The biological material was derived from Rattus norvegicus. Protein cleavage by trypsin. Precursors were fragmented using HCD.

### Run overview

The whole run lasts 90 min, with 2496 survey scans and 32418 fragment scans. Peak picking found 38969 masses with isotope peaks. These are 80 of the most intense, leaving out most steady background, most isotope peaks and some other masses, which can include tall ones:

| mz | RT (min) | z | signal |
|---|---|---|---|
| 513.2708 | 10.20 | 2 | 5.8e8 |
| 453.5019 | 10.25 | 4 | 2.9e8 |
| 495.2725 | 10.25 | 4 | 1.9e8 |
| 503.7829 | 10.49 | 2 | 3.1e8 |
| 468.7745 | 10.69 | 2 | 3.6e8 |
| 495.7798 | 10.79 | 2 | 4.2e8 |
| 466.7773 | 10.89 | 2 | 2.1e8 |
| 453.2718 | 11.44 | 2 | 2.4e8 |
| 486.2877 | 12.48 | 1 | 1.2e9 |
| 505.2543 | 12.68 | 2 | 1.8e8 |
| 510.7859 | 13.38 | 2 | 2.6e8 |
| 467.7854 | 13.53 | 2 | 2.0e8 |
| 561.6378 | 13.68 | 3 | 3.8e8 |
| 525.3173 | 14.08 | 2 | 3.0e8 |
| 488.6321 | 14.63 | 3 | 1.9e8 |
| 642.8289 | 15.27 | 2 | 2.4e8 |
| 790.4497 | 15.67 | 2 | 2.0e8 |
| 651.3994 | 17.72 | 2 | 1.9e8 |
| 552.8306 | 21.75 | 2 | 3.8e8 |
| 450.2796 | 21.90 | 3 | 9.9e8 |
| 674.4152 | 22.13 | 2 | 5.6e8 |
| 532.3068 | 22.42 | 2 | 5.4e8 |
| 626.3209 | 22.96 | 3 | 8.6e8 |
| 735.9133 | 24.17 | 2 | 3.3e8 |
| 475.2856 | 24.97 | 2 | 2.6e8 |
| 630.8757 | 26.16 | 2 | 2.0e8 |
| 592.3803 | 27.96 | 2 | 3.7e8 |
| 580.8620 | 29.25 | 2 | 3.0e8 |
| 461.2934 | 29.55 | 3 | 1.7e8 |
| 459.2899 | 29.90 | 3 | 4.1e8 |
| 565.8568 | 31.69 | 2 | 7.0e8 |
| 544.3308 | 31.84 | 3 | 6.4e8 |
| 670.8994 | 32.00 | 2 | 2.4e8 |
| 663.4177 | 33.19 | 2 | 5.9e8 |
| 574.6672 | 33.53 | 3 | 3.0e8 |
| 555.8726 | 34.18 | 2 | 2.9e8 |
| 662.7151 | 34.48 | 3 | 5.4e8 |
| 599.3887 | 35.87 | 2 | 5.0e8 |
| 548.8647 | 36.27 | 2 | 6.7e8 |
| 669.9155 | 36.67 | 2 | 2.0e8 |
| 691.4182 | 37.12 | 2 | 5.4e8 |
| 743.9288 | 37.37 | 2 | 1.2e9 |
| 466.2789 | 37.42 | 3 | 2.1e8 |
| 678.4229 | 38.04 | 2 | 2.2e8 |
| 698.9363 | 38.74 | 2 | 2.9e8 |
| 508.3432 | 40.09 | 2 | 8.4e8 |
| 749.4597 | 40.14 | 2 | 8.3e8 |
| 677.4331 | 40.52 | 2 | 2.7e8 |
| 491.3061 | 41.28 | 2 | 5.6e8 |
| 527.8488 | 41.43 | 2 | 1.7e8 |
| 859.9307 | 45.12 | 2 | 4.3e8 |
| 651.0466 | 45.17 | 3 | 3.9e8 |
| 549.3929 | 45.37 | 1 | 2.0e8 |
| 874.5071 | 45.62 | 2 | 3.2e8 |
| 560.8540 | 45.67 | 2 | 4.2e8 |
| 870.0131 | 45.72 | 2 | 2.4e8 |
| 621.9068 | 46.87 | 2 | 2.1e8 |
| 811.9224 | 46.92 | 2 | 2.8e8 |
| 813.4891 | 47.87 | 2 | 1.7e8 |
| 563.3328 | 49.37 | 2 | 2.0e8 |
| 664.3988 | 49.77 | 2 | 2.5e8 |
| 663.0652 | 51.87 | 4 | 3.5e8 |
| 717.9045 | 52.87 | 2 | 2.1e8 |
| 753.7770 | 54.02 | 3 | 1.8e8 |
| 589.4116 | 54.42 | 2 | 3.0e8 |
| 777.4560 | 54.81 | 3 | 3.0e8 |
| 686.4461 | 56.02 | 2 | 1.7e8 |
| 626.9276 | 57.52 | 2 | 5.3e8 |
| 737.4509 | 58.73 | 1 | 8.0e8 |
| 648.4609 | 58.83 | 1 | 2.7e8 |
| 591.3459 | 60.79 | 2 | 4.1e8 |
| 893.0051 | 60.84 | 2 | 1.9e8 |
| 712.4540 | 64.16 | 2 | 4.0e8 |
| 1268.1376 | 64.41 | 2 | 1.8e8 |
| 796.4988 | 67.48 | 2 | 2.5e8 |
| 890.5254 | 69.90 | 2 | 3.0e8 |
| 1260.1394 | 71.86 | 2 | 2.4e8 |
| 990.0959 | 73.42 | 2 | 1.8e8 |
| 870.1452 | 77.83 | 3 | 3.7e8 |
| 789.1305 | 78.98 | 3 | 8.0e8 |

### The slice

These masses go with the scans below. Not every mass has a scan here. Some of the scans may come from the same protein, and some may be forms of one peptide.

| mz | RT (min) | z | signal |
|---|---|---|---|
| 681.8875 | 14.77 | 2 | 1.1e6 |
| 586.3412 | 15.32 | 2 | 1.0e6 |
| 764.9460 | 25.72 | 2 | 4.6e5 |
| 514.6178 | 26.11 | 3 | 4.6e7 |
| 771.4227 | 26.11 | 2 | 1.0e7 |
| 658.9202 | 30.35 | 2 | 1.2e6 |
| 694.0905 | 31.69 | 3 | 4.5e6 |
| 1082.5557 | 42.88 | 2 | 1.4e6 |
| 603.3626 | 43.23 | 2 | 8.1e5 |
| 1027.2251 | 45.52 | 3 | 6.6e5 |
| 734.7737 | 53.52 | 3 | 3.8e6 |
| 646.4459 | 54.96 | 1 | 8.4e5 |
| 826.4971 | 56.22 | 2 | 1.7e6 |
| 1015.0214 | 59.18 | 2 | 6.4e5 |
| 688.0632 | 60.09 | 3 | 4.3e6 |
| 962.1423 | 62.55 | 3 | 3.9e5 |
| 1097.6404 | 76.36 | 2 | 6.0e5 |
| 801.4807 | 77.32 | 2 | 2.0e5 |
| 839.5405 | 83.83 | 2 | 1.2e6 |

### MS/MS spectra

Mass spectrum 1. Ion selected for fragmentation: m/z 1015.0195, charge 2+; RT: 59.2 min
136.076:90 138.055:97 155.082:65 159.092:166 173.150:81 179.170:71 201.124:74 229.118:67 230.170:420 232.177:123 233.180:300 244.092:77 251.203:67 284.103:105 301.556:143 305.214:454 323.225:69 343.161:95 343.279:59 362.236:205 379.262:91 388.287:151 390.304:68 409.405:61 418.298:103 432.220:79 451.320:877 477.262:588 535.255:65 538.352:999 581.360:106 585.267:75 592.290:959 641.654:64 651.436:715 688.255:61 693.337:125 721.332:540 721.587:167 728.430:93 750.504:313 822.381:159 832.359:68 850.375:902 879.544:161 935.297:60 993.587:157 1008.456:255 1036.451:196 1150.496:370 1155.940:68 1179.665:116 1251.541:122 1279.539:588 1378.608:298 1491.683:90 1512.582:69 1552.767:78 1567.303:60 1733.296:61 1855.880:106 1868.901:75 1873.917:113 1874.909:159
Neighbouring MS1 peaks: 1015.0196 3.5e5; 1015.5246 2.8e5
Ion assignments: 451.32: y1 +K[TMTpro], 538.35: y2 +S, 651.44: y3 +L, 750.50: y4 +V, 879.54: y5 +E, 993.59: y6 +N, 1179.67: y7 +W, 1552.77: y10 +DEE, 362.24: b1 +[TMTpro]-G, 477.26: b2 +D, 592.29: b3 +D, 721.33: b4 +E, 850.38: b5 +E, 1036.45: b6 +W, 1150.50: b7 +N, 1279.54: b8 +E, 1378.61: b9 +V, 1491.68: b10 +L, 832.36: b5-H2O, 693.34: a4, 822.38: a5, 1008.46: a6, 1251.54: a8, 201.12: internal-LS, 229.12: internal-EV, 244.09: internal-NE, 343.16: internal-NEV, 159.09: imm. W, 305.21: intact tag
Leading candidate: [TMTpro]-GDDEEWNEVLSK[TMTpro] - 99%

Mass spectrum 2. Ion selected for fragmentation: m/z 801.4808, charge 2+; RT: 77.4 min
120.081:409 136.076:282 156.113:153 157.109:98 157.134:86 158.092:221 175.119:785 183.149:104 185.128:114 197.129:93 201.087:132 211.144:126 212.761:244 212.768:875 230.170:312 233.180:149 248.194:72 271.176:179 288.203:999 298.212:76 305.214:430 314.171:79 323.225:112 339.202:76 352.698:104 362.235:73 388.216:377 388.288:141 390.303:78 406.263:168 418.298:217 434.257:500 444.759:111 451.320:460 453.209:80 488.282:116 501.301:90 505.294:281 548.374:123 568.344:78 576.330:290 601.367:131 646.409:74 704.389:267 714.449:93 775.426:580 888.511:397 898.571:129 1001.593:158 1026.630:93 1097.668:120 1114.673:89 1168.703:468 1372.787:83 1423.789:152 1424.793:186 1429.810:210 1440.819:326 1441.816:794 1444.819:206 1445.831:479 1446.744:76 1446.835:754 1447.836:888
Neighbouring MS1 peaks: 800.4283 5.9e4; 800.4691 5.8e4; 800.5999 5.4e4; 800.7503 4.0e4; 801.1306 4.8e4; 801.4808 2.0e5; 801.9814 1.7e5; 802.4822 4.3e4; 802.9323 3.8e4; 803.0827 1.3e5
Ion assignments: 175.12: y1 +R, 288.20: y2 +L, 488.28: y4 +AE, 601.37: y5 +L, 714.45: y6 +L, 898.57: y8 +AL, 1026.63: y9 +Q, 1097.67: y10 +A, 1168.70: y11 +A, 434.26: b1 +[TMTpro]-E, 505.29: b2 +A, 576.33: b3 +A, 704.39: b4 +Q, 775.43: b5 +A, 888.51: b6 +L, 1001.59: b7 +L, 1114.67: b8 +L, 157.11: y1-H2O, 158.09: y1-NH3, 271.18: y2-NH3, 406.26: a1, 298.21: internal-ALL, 314.17: internal-LAE, 305.21: intact tag
Leading candidate: [TMTpro]-EAAQALLLAELR - 99%

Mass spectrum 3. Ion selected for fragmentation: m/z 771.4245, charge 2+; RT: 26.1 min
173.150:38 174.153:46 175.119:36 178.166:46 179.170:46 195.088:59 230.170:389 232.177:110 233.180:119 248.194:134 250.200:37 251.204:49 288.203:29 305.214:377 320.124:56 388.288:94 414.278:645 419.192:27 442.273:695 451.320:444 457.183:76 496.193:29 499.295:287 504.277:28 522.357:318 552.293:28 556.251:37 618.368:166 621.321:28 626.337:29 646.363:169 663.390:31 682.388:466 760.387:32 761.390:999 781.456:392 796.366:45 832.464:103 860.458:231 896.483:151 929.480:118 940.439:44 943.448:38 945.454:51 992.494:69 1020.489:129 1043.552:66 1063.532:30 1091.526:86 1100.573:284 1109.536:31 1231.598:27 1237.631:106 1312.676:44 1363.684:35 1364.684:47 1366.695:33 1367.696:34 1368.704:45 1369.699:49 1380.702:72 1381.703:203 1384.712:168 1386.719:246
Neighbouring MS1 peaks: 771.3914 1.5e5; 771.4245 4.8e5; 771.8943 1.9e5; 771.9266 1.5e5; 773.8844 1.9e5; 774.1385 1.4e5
Ion assignments: 451.32: y1 +K[TMTpro], 522.36: y2 +A, 682.39: y3 +C[Carbamidomethyl], 781.46: y4 +V, 896.48: y5 +D, 1043.55: y6 +F, 1100.57: y7 +G, 442.27: b1 +[TMTpro]-H, 499.30: b2 +G, 646.36: b3 +F, 761.39: b4 +D, 860.46: b5 +V, 1020.49: b6 +C[Carbamidomethyl], 1091.53: b7 +A, 414.28: a1, 618.37: a3, 832.46: a5, 992.49: a6, 1063.53: a7, 320.12: internal-GFD, 419.19: internal-GFDV, 305.21: intact tag
Leading candidate: [TMTpro]-HGFDVC[Carbamidomethyl]AK[TMTpro] - 99%

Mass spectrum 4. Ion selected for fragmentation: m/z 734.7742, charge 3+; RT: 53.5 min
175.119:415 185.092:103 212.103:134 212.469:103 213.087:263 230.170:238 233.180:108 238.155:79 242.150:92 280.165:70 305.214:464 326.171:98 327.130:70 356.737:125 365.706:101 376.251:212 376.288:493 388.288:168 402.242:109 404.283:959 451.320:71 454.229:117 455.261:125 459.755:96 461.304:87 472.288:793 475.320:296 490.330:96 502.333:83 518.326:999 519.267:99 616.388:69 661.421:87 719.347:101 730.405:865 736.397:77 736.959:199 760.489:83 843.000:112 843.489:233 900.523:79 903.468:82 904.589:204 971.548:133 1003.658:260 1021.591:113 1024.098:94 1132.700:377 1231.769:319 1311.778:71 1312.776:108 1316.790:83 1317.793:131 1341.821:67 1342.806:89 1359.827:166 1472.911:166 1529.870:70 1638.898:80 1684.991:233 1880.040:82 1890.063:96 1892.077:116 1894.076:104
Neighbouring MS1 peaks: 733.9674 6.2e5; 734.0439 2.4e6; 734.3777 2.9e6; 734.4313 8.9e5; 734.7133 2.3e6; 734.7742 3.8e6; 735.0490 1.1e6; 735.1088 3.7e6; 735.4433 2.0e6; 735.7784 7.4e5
Ion assignments: 175.12: y1 +R, 472.29: y4 +PSI, 904.59: y5 +K[TMTpro], 1003.66: y6 +V, 502.33: y6²⁺, 1132.70: y7 +E, 1231.77: y8 +V, 616.39: y8²⁺, 1359.83: y9 +Q, 1472.91: y10 +L, 736.96: y10²⁺, 1684.99: y12 +PD, 843.00: y12²⁺, 404.28: b1 +[TMTpro]-V, 518.33: b2 +N, 730.41: b4 +PD, 843.49: b5 +L, 971.55: b6 +Q, 455.26: y4-NH3, 1341.82: y9-H2O, 1342.81: y9-NH3, 376.29: a1, 490.33: a2, 185.09: internal-PS, 212.10: internal-NP, 213.09: internal-PD, 242.15: internal-LQ, 326.17: internal-PDL, 327.13: internal-NPD, 454.23: internal-PDLQ, 661.42: internal-EVK[TMTpro], 760.49: internal-VEVK[TMTpro], 305.21: intact tag
Leading candidate: [TMTpro]-VNPDLQVEVK[TMTpro]PSIR - 99%

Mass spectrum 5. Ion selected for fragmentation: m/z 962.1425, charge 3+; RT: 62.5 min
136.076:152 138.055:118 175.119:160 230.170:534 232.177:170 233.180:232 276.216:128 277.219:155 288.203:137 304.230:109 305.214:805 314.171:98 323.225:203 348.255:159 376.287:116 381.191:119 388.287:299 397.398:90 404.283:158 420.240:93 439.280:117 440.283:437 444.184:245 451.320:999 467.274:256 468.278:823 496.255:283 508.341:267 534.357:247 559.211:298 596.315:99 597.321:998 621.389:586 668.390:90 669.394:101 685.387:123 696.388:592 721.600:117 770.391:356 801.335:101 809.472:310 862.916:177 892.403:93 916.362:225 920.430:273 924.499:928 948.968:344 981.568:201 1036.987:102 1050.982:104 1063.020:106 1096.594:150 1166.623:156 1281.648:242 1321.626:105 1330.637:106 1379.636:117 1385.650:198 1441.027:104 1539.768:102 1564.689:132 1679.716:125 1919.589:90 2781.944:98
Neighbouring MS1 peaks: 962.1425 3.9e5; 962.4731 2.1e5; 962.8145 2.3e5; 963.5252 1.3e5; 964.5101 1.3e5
Ion assignments: 451.32: y1 +K[TMTpro], 685.39: y3 +SM[Oxidation], 468.28: b1 +[TMTpro]-Y, 597.32: b2 +E, 696.39: b3 +V, 809.47: b4 +I, 924.50: b5 +D, 1166.62: b7 +IE, 1281.65: b8 +D, 862.92: b12²⁺, 920.43: b13²⁺ +D, 1050.98: b15²⁺ +FN, 534.36: y2-CH4SO, 621.39: y3-CH4SO, 981.57: y6-CH4SO, 1096.59: y7-CH4SO, 1539.77: y11-CH4SO, 440.28: a1, 668.39: a3, 444.18: internal-DGRD, 136.08: imm. Y, 305.21: intact tag
Leading candidate: [TMTpro]-YEVIDIEDGRDDDFNVSM[Oxidation]K[TMTpro] - 99%

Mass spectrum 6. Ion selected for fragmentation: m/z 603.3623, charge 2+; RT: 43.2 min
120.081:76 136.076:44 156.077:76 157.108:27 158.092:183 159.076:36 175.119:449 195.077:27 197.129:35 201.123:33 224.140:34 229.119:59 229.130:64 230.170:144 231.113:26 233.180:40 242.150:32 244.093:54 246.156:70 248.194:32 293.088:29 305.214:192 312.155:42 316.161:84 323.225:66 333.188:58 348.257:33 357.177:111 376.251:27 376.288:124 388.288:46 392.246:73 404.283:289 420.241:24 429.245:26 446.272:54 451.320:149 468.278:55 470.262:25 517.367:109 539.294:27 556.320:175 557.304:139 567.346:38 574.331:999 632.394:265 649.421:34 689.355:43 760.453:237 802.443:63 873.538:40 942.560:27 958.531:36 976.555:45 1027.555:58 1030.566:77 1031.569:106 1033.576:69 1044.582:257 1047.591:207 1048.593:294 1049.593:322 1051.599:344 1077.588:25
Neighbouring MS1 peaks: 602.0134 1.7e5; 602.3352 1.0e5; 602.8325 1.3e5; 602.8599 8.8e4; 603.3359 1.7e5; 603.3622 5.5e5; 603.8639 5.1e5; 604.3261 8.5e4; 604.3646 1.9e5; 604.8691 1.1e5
Ion assignments: 175.12: y1 +R, 246.16: y2 +A, 333.19: y3 +S, 446.27: y4 +L, 574.33: y5 +Q, 689.36: y6 +D, 802.44: y7 +L, 404.28: b1 +[TMTpro]-V, 517.37: b2 +L, 632.39: b3 +D, 760.45: b4 +Q, 873.54: b5 +L, 157.11: y1-H2O, 158.09: y1-NH3, 229.13: y2-NH3, 316.16: y3-NH3, 429.25: y4-NH3, 556.32: y5-H2O, 557.30: y5-NH3, 942.56: b6-H2O, 376.29: a1, 159.08: internal-SA, 201.12: internal-LS, 229.12: internal-LD, 242.15: internal-QL, 244.09: internal-DQ, 357.18: internal-LDQ, 470.26: internal-LDQL, 305.21: intact tag
Leading candidate: [TMTpro]-VLDQLSAR - 99%

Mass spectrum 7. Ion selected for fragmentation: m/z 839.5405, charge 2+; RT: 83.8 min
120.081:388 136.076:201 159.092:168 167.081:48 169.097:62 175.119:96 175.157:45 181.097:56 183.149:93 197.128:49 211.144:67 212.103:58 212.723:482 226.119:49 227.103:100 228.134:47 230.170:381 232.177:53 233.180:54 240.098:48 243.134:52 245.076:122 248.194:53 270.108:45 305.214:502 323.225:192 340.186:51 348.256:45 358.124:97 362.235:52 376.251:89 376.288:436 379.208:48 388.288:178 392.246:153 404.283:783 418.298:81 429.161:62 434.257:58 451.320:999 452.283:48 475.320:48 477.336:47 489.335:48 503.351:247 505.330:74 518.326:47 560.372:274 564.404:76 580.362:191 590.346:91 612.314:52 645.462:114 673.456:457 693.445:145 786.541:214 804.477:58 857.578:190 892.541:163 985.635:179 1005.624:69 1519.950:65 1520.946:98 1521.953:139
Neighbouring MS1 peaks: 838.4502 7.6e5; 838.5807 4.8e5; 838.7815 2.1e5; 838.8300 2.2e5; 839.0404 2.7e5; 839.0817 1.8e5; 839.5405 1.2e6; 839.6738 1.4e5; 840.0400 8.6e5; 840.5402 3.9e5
Ion assignments: 451.32: y1 +K[TMTpro], 580.36: y2 +E, 693.45: y3 +L, 892.54: y5 +AQ, 1005.62: y6 +L, 404.28: b1 +[TMTpro]-V, 503.35: b2 +V, 560.37: b3 +G, 673.46: b4 +L, 786.54: b5 +L, 857.58: b6 +A, 985.64: b7 +Q, 804.48: y4-NH3, 376.29: a1, 645.46: a4, 243.13: internal-LE, 305.21: intact tag
Leading candidate: [TMTpro]-VVGLLAQLEK[TMTpro] - 99%

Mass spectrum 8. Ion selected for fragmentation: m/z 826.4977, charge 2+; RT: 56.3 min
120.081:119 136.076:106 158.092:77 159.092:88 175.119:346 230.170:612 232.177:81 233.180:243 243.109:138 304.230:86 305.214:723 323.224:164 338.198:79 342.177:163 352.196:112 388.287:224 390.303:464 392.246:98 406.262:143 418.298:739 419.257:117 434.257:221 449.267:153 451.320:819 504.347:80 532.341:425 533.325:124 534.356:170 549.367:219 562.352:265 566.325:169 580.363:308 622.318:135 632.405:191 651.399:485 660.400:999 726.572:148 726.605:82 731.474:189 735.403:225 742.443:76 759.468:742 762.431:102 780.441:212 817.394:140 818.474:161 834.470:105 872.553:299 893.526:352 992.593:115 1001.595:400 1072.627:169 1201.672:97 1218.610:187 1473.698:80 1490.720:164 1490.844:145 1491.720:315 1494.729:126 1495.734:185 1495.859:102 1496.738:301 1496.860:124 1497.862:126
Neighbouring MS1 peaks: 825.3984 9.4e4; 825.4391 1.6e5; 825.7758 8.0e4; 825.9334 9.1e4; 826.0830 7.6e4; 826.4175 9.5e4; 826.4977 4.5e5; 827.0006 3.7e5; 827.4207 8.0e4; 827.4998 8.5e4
Ion assignments: 451.32: y1 +K[TMTpro], 580.36: y2 +E, 651.40: y3 +A, 780.44: y4 +E, 893.53: y5 +L, 992.59: y6 +V, 418.30: b1 +[TMTpro]-L, 532.34: b2 +N, 660.40: b3 +Q, 759.47: b4 +V, 872.55: b5 +L, 1001.60: b6 +E, 1072.63: b7 +A, 1201.67: b8 +E, 562.35: y2-H2O, 762.43: y4-H2O, 742.44: b4-NH3, 390.30: a1, 504.35: a2, 632.41: a3, 731.47: a4, 243.11: internal-NQ, 342.18: internal-NQV, 305.21: intact tag
Leading candidate: [TMTpro]-LNQVLEAEK[TMTpro] - 99%

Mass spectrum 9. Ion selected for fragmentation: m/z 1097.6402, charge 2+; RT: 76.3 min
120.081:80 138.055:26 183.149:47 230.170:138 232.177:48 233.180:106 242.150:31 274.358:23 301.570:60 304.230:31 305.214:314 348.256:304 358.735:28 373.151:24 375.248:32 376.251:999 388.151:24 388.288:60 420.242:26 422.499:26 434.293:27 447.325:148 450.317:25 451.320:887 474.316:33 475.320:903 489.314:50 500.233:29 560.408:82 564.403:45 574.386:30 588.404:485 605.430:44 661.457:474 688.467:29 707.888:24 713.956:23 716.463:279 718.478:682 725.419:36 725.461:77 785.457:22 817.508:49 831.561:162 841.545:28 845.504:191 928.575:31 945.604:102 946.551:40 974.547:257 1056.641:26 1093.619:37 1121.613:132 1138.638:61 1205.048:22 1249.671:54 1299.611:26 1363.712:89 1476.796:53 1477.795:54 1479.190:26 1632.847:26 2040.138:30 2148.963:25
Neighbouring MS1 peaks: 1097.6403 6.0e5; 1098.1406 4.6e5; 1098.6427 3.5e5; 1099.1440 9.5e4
Ion assignments: 451.32: y1 +K[TMTpro], 564.40: y2 +I, 661.46: y3 +P, 718.48: y4 +G, 831.56: y5 +L, 945.60: y6 +N, 376.25: b1 +[TMTpro]-A, 475.32: b2 +V, 588.40: b3 +I, 716.46: b4 +Q, 845.50: b5 +E, 974.55: b6 +E, 1121.61: b7 +F, 1249.67: b8 +Q, 1363.71: b9 +N, 1476.80: b10 +L, 434.29: y1-NH3, 928.58: y6-NH3, 1056.64: y7-NH3, 348.26: a1, 447.33: a2, 560.41: a3, 688.47: a4, 817.51: a5, 946.55: a6, 1093.62: a7, 242.15: internal-IQ, 500.23: internal-IQEE, 120.08: imm. F, 305.21: intact tag, 1477.80: b10 isotope
Leading candidate: [TMTpro]-AVIQEEFQNLGPIK[TMTpro] - 99%

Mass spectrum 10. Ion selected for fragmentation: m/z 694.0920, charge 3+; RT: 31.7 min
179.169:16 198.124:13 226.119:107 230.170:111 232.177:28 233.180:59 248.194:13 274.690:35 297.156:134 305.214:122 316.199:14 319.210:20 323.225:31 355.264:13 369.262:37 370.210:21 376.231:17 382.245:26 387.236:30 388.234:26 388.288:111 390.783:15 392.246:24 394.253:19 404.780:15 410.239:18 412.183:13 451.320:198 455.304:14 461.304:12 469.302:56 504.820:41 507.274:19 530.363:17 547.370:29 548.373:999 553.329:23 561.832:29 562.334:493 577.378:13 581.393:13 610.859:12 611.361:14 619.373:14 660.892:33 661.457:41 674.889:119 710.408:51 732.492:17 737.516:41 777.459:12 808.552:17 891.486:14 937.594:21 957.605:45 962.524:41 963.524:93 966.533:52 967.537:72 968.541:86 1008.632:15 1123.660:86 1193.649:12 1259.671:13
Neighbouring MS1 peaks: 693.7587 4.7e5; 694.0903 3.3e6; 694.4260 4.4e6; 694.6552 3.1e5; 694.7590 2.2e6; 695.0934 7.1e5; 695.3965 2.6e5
Ion assignments: 451.32: y1 +K[TMTpro], 548.37: y2 +P, 274.69: y2²⁺, 661.46: y3 +I, 732.49: y4 +A, 957.61: y6 +PQ, 737.52: b1 +[TMTpro]-K[TMTpro], 369.26: b1²⁺, 808.55: b2 +A, 404.78: b2²⁺, 937.59: b3 +E, 469.30: b3²⁺, 1008.63: b4 +A, 504.82: b4²⁺, 1123.66: b5 +D, 562.33: b5²⁺, 610.86: b6²⁺ +P, 674.89: b7²⁺ +Q, 710.41: b8²⁺ +A, 530.36: y2-H2O, 553.33: b5-H2O²⁺, 198.12: internal-PQ-CO, 226.12: internal-PQ, 297.16: internal-PQA, 410.24: internal-PQAI, 412.18: internal-ADPQ, 305.21: intact tag, 611.36: b6²⁺ isotope
Leading candidate: [TMTpro]-K[TMTpro]AEADPQAIPK[TMTpro] - 99%

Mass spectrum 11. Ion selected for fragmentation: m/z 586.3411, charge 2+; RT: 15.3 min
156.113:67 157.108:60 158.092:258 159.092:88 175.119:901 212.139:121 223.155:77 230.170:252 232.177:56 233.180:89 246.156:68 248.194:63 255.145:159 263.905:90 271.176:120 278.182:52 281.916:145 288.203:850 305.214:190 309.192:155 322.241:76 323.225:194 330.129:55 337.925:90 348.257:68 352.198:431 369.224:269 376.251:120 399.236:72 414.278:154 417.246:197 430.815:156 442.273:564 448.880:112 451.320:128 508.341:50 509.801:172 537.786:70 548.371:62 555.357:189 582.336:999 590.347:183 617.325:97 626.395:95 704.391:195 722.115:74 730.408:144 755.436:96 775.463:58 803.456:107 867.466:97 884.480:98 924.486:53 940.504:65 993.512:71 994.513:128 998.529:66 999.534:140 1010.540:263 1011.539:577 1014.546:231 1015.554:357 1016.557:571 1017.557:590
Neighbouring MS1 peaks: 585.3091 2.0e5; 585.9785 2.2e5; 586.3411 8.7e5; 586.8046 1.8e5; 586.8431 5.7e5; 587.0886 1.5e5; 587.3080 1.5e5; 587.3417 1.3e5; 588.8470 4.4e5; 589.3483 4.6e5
Ion assignments: 175.12: y1 +R, 288.20: y2 +L, 417.25: y3 +E, 617.33: y5 +AE, 730.41: y6 +L, 442.27: b1 +[TMTpro]-H, 555.36: b2 +L, 626.40: b3 +A, 755.44: b4 +E, 884.48: b5 +E, 157.11: y1-H2O, 158.09: y1-NH3, 271.18: y2-NH3, 399.24: y3-H2O, 414.28: a1, 330.13: internal-AEE, 305.21: intact tag
Leading candidate: [TMTpro]-HLAEELR - 50%; alternatively [TMTpro]-HIAEELR - 50%

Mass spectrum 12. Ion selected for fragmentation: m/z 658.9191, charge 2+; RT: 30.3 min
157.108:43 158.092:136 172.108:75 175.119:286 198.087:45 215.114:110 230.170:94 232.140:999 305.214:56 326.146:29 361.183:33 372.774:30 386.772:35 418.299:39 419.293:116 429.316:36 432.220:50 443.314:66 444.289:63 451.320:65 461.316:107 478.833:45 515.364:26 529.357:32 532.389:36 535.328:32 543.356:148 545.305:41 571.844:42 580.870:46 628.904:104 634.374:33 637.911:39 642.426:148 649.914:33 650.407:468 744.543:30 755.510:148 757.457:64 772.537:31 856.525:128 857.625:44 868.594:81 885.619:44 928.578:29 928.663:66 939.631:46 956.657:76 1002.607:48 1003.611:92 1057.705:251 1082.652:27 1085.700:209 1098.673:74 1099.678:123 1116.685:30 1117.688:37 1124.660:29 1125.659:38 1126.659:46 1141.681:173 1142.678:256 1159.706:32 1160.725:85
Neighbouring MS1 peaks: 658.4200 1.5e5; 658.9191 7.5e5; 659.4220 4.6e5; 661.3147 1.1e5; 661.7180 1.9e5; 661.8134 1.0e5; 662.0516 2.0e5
Ion assignments: 175.12: y1 +R, 232.14: y2 +G, 361.18: y3 +E, 432.22: y4 +A, 545.31: y5 +L, 757.46: y7 +VL, 856.53: y8 +V, 461.32: b1 +[TMTpro]-R, 772.54: b4 +VVL, 386.77: b4²⁺, 885.62: b5 +L, 443.31: b5²⁺, 956.66: b6 +A, 478.83: b6²⁺, 1085.70: b7 +E, 543.36: b7²⁺, 157.11: y1-H2O, 158.09: y1-NH3, 215.11: y2-NH3, 642.43: b3-NH3, 755.51: b4-NH3, 868.59: b5-NH3, 939.63: b6-NH3, 532.39: a2, 744.54: a4, 857.63: a5, 928.66: a6, 1057.71: a7, 649.91: p-H2O²⁺, 650.41: p-NH3²⁺, 305.21: intact tag
Leading candidate: [TMTpro]-RVVLLAEGR - 99%

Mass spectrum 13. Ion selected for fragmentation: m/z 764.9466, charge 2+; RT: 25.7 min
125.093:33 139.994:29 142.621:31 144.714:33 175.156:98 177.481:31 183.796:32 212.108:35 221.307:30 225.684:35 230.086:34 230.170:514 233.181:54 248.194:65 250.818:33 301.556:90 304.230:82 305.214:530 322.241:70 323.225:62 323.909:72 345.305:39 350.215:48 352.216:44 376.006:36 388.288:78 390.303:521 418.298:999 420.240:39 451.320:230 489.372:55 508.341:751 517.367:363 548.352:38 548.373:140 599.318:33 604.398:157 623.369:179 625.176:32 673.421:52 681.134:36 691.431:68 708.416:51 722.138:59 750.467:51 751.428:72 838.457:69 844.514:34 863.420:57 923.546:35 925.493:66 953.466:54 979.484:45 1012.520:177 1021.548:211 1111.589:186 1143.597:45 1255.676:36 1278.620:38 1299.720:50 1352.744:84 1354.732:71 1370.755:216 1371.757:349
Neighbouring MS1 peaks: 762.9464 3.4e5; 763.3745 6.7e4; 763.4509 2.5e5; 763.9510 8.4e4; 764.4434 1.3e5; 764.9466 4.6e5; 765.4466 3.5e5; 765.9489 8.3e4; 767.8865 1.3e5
Ion assignments: 451.32: y1 +K[TMTpro], 508.34: y2 +G, 623.37: y3 +D, 751.43: y4 +Q, 838.46: y5 +S, 925.49: y6 +S, 1012.52: y7 +S, 1111.59: y8 +V, 418.30: b1 +[TMTpro]-I, 517.37: b2 +V, 604.40: b3 +S, 691.43: b4 +S, 1021.55: b7 +SQD, 673.42: b4-H2O, 390.30: a1, 489.37: a2, 305.21: intact tag
Leading candidate: [TMTpro]-IVSSSQDGK[TMTpro] - 99%

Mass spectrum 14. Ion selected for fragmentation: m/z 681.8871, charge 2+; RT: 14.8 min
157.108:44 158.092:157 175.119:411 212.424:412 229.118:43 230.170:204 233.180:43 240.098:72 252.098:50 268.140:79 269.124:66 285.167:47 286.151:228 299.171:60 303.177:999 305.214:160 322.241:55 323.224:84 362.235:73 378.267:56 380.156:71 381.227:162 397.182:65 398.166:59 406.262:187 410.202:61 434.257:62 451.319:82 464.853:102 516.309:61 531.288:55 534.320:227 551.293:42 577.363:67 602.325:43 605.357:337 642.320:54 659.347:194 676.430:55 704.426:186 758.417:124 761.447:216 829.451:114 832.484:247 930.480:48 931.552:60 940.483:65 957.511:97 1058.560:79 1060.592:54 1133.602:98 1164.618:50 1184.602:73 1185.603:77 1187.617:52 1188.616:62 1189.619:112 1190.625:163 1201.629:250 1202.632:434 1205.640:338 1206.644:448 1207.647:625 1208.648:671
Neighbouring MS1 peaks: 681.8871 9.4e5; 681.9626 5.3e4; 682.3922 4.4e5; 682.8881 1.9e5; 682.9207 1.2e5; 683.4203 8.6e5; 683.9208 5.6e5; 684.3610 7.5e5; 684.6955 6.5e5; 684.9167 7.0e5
Ion assignments: 175.12: y1 +R, 303.18: y2 +Q, 531.29: y4 +VE, 602.33: y5 +A, 659.35: y6 +G, 758.42: y7 +V, 829.45: y8 +A, 957.51: y9 +Q, 406.26: b1 +[TMTpro]-T, 534.32: b2 +Q, 605.36: b3 +A, 704.43: b4 +V, 761.45: b5 +G, 832.48: b6 +A, 931.55: b7 +V, 1060.59: b8 +E, 157.11: y1-H2O, 158.09: y1-NH3, 285.17: y2-H2O, 286.15: y2-NH3, 642.32: y6-NH3, 940.48: y9-NH3, 516.31: b2-H2O, 378.27: a1, 577.36: a3, 676.43: a4, 229.12: internal-VE, 299.17: internal-QAV, 305.21: intact tag
Leading candidate: [TMTpro]-TQAVGAVEQR - 99%

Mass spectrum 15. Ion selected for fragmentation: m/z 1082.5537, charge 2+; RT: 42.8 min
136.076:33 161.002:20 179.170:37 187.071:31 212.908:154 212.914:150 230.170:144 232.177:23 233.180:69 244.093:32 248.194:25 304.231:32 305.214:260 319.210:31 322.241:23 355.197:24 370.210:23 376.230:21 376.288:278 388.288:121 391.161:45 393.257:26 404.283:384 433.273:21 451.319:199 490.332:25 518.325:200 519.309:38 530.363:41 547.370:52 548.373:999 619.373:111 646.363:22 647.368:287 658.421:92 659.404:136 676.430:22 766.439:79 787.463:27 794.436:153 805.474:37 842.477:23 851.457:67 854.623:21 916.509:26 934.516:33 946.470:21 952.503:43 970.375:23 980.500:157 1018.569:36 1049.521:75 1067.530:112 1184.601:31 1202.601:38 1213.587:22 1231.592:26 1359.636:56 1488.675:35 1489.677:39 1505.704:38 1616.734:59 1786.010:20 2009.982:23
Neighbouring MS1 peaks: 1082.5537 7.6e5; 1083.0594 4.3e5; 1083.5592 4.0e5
Ion assignments: 451.32: y1 +K[TMTpro], 548.37: y2 +P, 676.43: y3 +Q, 805.47: y4 +E, 934.52: y5 +E, 1184.60: y7 +SY, 404.28: b1 +[TMTpro]-V, 518.33: b2 +N, 647.37: b3 +E, 794.44: b4 +F, 851.46: b5 +G, 980.50: b6 +E, 1067.53: b7 +S, 1359.64: b9 +YE, 1488.68: b10 +E, 1616.73: b11 +Q, 530.36: y2-H2O, 658.42: y3-H2O, 659.40: y3-NH3, 787.46: y4-H2O, 916.51: y5-H2O, 1049.52: b7-H2O, 376.29: a1, 490.33: a2, 619.37: a3, 766.44: a4, 952.50: a6, 187.07: internal-GE, 244.09: internal-NE, 391.16: internal-NEF, 136.08: imm. Y, 305.21: intact tag, 1489.68: b10 isotope
Leading candidate: [TMTpro]-VNEFGESYEEQPK[TMTpro] - 99%

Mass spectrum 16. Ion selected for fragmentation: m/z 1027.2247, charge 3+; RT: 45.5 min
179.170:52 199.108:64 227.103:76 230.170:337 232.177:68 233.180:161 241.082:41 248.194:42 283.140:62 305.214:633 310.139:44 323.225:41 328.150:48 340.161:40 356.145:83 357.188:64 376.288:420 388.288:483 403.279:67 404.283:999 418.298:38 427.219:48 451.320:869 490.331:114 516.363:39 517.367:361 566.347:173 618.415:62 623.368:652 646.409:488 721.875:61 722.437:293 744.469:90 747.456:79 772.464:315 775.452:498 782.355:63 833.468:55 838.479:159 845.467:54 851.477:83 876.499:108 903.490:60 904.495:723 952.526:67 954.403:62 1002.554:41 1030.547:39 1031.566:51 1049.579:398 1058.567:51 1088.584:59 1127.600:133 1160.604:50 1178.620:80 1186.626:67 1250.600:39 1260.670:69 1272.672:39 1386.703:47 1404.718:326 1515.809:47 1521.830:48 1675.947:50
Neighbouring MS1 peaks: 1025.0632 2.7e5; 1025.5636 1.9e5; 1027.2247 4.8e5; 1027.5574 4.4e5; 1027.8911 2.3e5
Ion assignments: 451.32: y1 +K[TMTpro], 566.35: y2 +D, 623.37: y3 +G, 722.44: y4 +V, 851.48: y5 +E, 952.53: y6 +T, 1049.58: y7 +P, 1178.62: y8 +E, 1404.72: y10 +PE, 1088.58: y15²⁺, 404.28: b1 +[TMTpro]-V, 517.37: b2 +L, 646.41: b3 +E, 775.45: b4 +E, 904.50: b5 +E, 1058.57: b7 +PG, 1186.63: b8 +Q, 1675.95: b10 +GK[TMTpro], 838.48: b10²⁺, 833.47: y5-H2O, 1031.57: y7-H2O, 1160.60: y8-H2O, 1386.70: y10-H2O, 1002.55: y13-H2O²⁺, 376.29: a1, 618.42: a3, 747.46: a4, 876.50: a5, 199.11: internal-PT, 227.10: internal-EP, 283.14: internal-PGQ, 310.14: internal-EPT-H2O, 328.15: internal-EPT, 340.16: internal-PGQG, 356.15: internal-EEP, 427.22: internal-PTEV, 490.33: internal-GK[TMTpro], 772.46: internal-PGQGK[TMTpro], 305.21: intact tag
Leading candidate: [TMTpro]-VLEEEPGQGK[TMTpro]PEEPTEVGDK[TMTpro] - 99%

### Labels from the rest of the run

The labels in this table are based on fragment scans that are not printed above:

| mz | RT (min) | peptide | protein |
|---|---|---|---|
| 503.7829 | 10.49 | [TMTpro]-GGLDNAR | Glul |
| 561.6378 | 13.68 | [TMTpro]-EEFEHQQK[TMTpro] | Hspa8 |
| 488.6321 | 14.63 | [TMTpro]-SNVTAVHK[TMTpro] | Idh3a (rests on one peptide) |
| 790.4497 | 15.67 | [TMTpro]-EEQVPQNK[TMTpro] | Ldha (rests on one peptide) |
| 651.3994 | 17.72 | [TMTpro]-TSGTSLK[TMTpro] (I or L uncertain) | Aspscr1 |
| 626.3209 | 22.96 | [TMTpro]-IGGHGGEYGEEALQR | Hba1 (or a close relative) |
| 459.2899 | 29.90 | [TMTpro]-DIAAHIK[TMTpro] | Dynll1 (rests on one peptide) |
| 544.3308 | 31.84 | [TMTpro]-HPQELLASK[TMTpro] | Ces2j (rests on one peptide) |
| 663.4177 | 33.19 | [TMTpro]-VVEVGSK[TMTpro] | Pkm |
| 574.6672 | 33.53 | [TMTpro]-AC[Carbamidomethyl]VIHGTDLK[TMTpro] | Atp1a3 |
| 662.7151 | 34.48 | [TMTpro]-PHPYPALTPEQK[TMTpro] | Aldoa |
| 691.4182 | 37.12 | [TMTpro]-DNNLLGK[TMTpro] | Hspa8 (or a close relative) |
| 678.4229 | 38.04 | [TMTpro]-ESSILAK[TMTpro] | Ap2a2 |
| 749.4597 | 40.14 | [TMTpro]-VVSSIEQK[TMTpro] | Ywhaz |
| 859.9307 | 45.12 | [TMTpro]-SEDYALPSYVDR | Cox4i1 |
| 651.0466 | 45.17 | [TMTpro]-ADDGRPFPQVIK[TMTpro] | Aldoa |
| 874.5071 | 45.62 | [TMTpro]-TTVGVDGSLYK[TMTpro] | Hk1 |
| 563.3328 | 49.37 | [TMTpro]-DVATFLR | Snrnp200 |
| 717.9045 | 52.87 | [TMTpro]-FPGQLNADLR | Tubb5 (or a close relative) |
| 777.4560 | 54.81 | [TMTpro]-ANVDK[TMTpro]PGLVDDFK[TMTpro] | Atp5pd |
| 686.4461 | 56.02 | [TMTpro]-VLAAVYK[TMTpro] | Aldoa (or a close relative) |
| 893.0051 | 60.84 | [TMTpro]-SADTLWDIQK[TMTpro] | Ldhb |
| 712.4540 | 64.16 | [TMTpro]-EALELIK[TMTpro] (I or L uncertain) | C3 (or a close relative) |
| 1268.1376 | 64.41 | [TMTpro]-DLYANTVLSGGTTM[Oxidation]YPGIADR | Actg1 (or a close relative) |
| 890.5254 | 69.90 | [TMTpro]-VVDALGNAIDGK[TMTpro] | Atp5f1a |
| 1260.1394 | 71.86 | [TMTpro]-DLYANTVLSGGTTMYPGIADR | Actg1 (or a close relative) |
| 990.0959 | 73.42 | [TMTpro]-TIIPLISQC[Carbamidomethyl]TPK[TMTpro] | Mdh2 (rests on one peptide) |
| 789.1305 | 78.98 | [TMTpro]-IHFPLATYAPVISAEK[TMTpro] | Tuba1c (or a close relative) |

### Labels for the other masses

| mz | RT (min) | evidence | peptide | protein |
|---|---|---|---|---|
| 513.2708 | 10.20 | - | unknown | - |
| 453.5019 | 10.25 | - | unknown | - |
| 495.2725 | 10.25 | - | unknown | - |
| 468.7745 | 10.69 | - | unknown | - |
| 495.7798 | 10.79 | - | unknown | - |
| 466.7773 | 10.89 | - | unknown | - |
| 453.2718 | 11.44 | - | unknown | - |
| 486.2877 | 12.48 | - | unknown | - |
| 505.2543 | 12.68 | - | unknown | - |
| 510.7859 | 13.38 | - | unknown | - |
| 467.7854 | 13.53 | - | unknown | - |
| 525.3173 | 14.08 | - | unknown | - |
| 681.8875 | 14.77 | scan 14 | [TMTpro]-TQAVGAVEQR | Kti12 |
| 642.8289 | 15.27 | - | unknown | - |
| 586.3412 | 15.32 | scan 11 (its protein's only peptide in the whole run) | [TMTpro]-HLAEELR (I or L uncertain) | Ccndbp1 (or a close relative) (rests on one peptide) |
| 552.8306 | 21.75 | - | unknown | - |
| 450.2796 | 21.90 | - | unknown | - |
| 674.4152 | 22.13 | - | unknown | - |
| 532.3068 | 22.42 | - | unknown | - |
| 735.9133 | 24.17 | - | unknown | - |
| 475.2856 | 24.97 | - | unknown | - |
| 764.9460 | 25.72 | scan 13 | [TMTpro]-IVSSSQDGK[TMTpro] | Gnb5 |
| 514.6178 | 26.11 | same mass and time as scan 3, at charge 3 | [TMTpro]-HGFDVC[Carbamidomethyl]AK[TMTpro] | Slc12a5 |
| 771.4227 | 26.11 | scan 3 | [TMTpro]-HGFDVC[Carbamidomethyl]AK[TMTpro] | Slc12a5 |
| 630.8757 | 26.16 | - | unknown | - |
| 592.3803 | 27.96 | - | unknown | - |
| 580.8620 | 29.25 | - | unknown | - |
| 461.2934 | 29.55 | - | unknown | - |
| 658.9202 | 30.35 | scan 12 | [TMTpro]-RVVLLAEGR | Ahcyl1 |
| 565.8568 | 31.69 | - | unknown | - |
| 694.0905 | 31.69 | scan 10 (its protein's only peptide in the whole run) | [TMTpro]-K[TMTpro]AEADPQAIPK[TMTpro] | Mecp2 (rests on one peptide) |
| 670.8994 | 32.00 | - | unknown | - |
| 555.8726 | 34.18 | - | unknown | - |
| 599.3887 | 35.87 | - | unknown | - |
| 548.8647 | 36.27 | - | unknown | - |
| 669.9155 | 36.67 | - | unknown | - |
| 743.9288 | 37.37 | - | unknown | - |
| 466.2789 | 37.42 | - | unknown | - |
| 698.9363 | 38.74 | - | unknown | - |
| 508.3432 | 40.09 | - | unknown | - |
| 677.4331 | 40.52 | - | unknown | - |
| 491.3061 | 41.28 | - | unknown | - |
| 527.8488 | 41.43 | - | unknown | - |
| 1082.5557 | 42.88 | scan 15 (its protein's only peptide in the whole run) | [TMTpro]-VNEFGESYEEQPK[TMTpro] | Clptm1l (rests on one peptide) |
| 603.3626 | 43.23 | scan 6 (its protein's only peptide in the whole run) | [TMTpro]-VLDQLSAR | Adcyap1 (rests on one peptide) |
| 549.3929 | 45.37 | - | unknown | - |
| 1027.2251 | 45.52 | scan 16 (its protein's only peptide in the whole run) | [TMTpro]-VLEEEPGQGK[TMTpro]PEEPTEVGDK[TMTpro] | Bptf (rests on one peptide) |
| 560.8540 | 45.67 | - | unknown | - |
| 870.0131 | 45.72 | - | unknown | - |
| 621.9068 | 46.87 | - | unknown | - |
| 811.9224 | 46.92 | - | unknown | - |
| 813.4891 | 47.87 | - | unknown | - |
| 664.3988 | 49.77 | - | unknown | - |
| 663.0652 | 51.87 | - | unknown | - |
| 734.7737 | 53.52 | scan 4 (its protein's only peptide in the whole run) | [TMTpro]-VNPDLQVEVK[TMTpro]PSIR | Zfr (rests on one peptide) |
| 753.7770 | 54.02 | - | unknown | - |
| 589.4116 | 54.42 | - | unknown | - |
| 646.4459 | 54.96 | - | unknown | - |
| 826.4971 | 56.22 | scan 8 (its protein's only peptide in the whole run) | [TMTpro]-LNQVLEAEK[TMTpro] | Plekhd1 (rests on one peptide) |
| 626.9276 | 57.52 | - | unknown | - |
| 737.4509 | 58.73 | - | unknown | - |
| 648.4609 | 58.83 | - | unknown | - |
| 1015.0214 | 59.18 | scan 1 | [TMTpro]-GDDEEWNEVLSK[TMTpro] | Nat10 |
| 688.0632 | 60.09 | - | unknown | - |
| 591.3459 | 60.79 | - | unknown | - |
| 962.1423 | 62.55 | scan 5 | [TMTpro]-YEVIDIEDGRDDDFNVSM[Oxidation]K[TMTpro] | Arhgef9 |
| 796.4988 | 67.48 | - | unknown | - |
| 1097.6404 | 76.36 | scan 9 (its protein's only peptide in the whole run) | [TMTpro]-AVIQEEFQNLGPIK[TMTpro] | Slc13a3 (rests on one peptide) |
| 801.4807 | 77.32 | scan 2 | [TMTpro]-EAAQALLLAELR | Wdr7 |
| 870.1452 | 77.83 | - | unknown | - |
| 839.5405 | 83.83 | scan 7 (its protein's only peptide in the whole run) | [TMTpro]-VVGLLAQLEK[TMTpro] | Agtpbp1 (rests on one peptide) |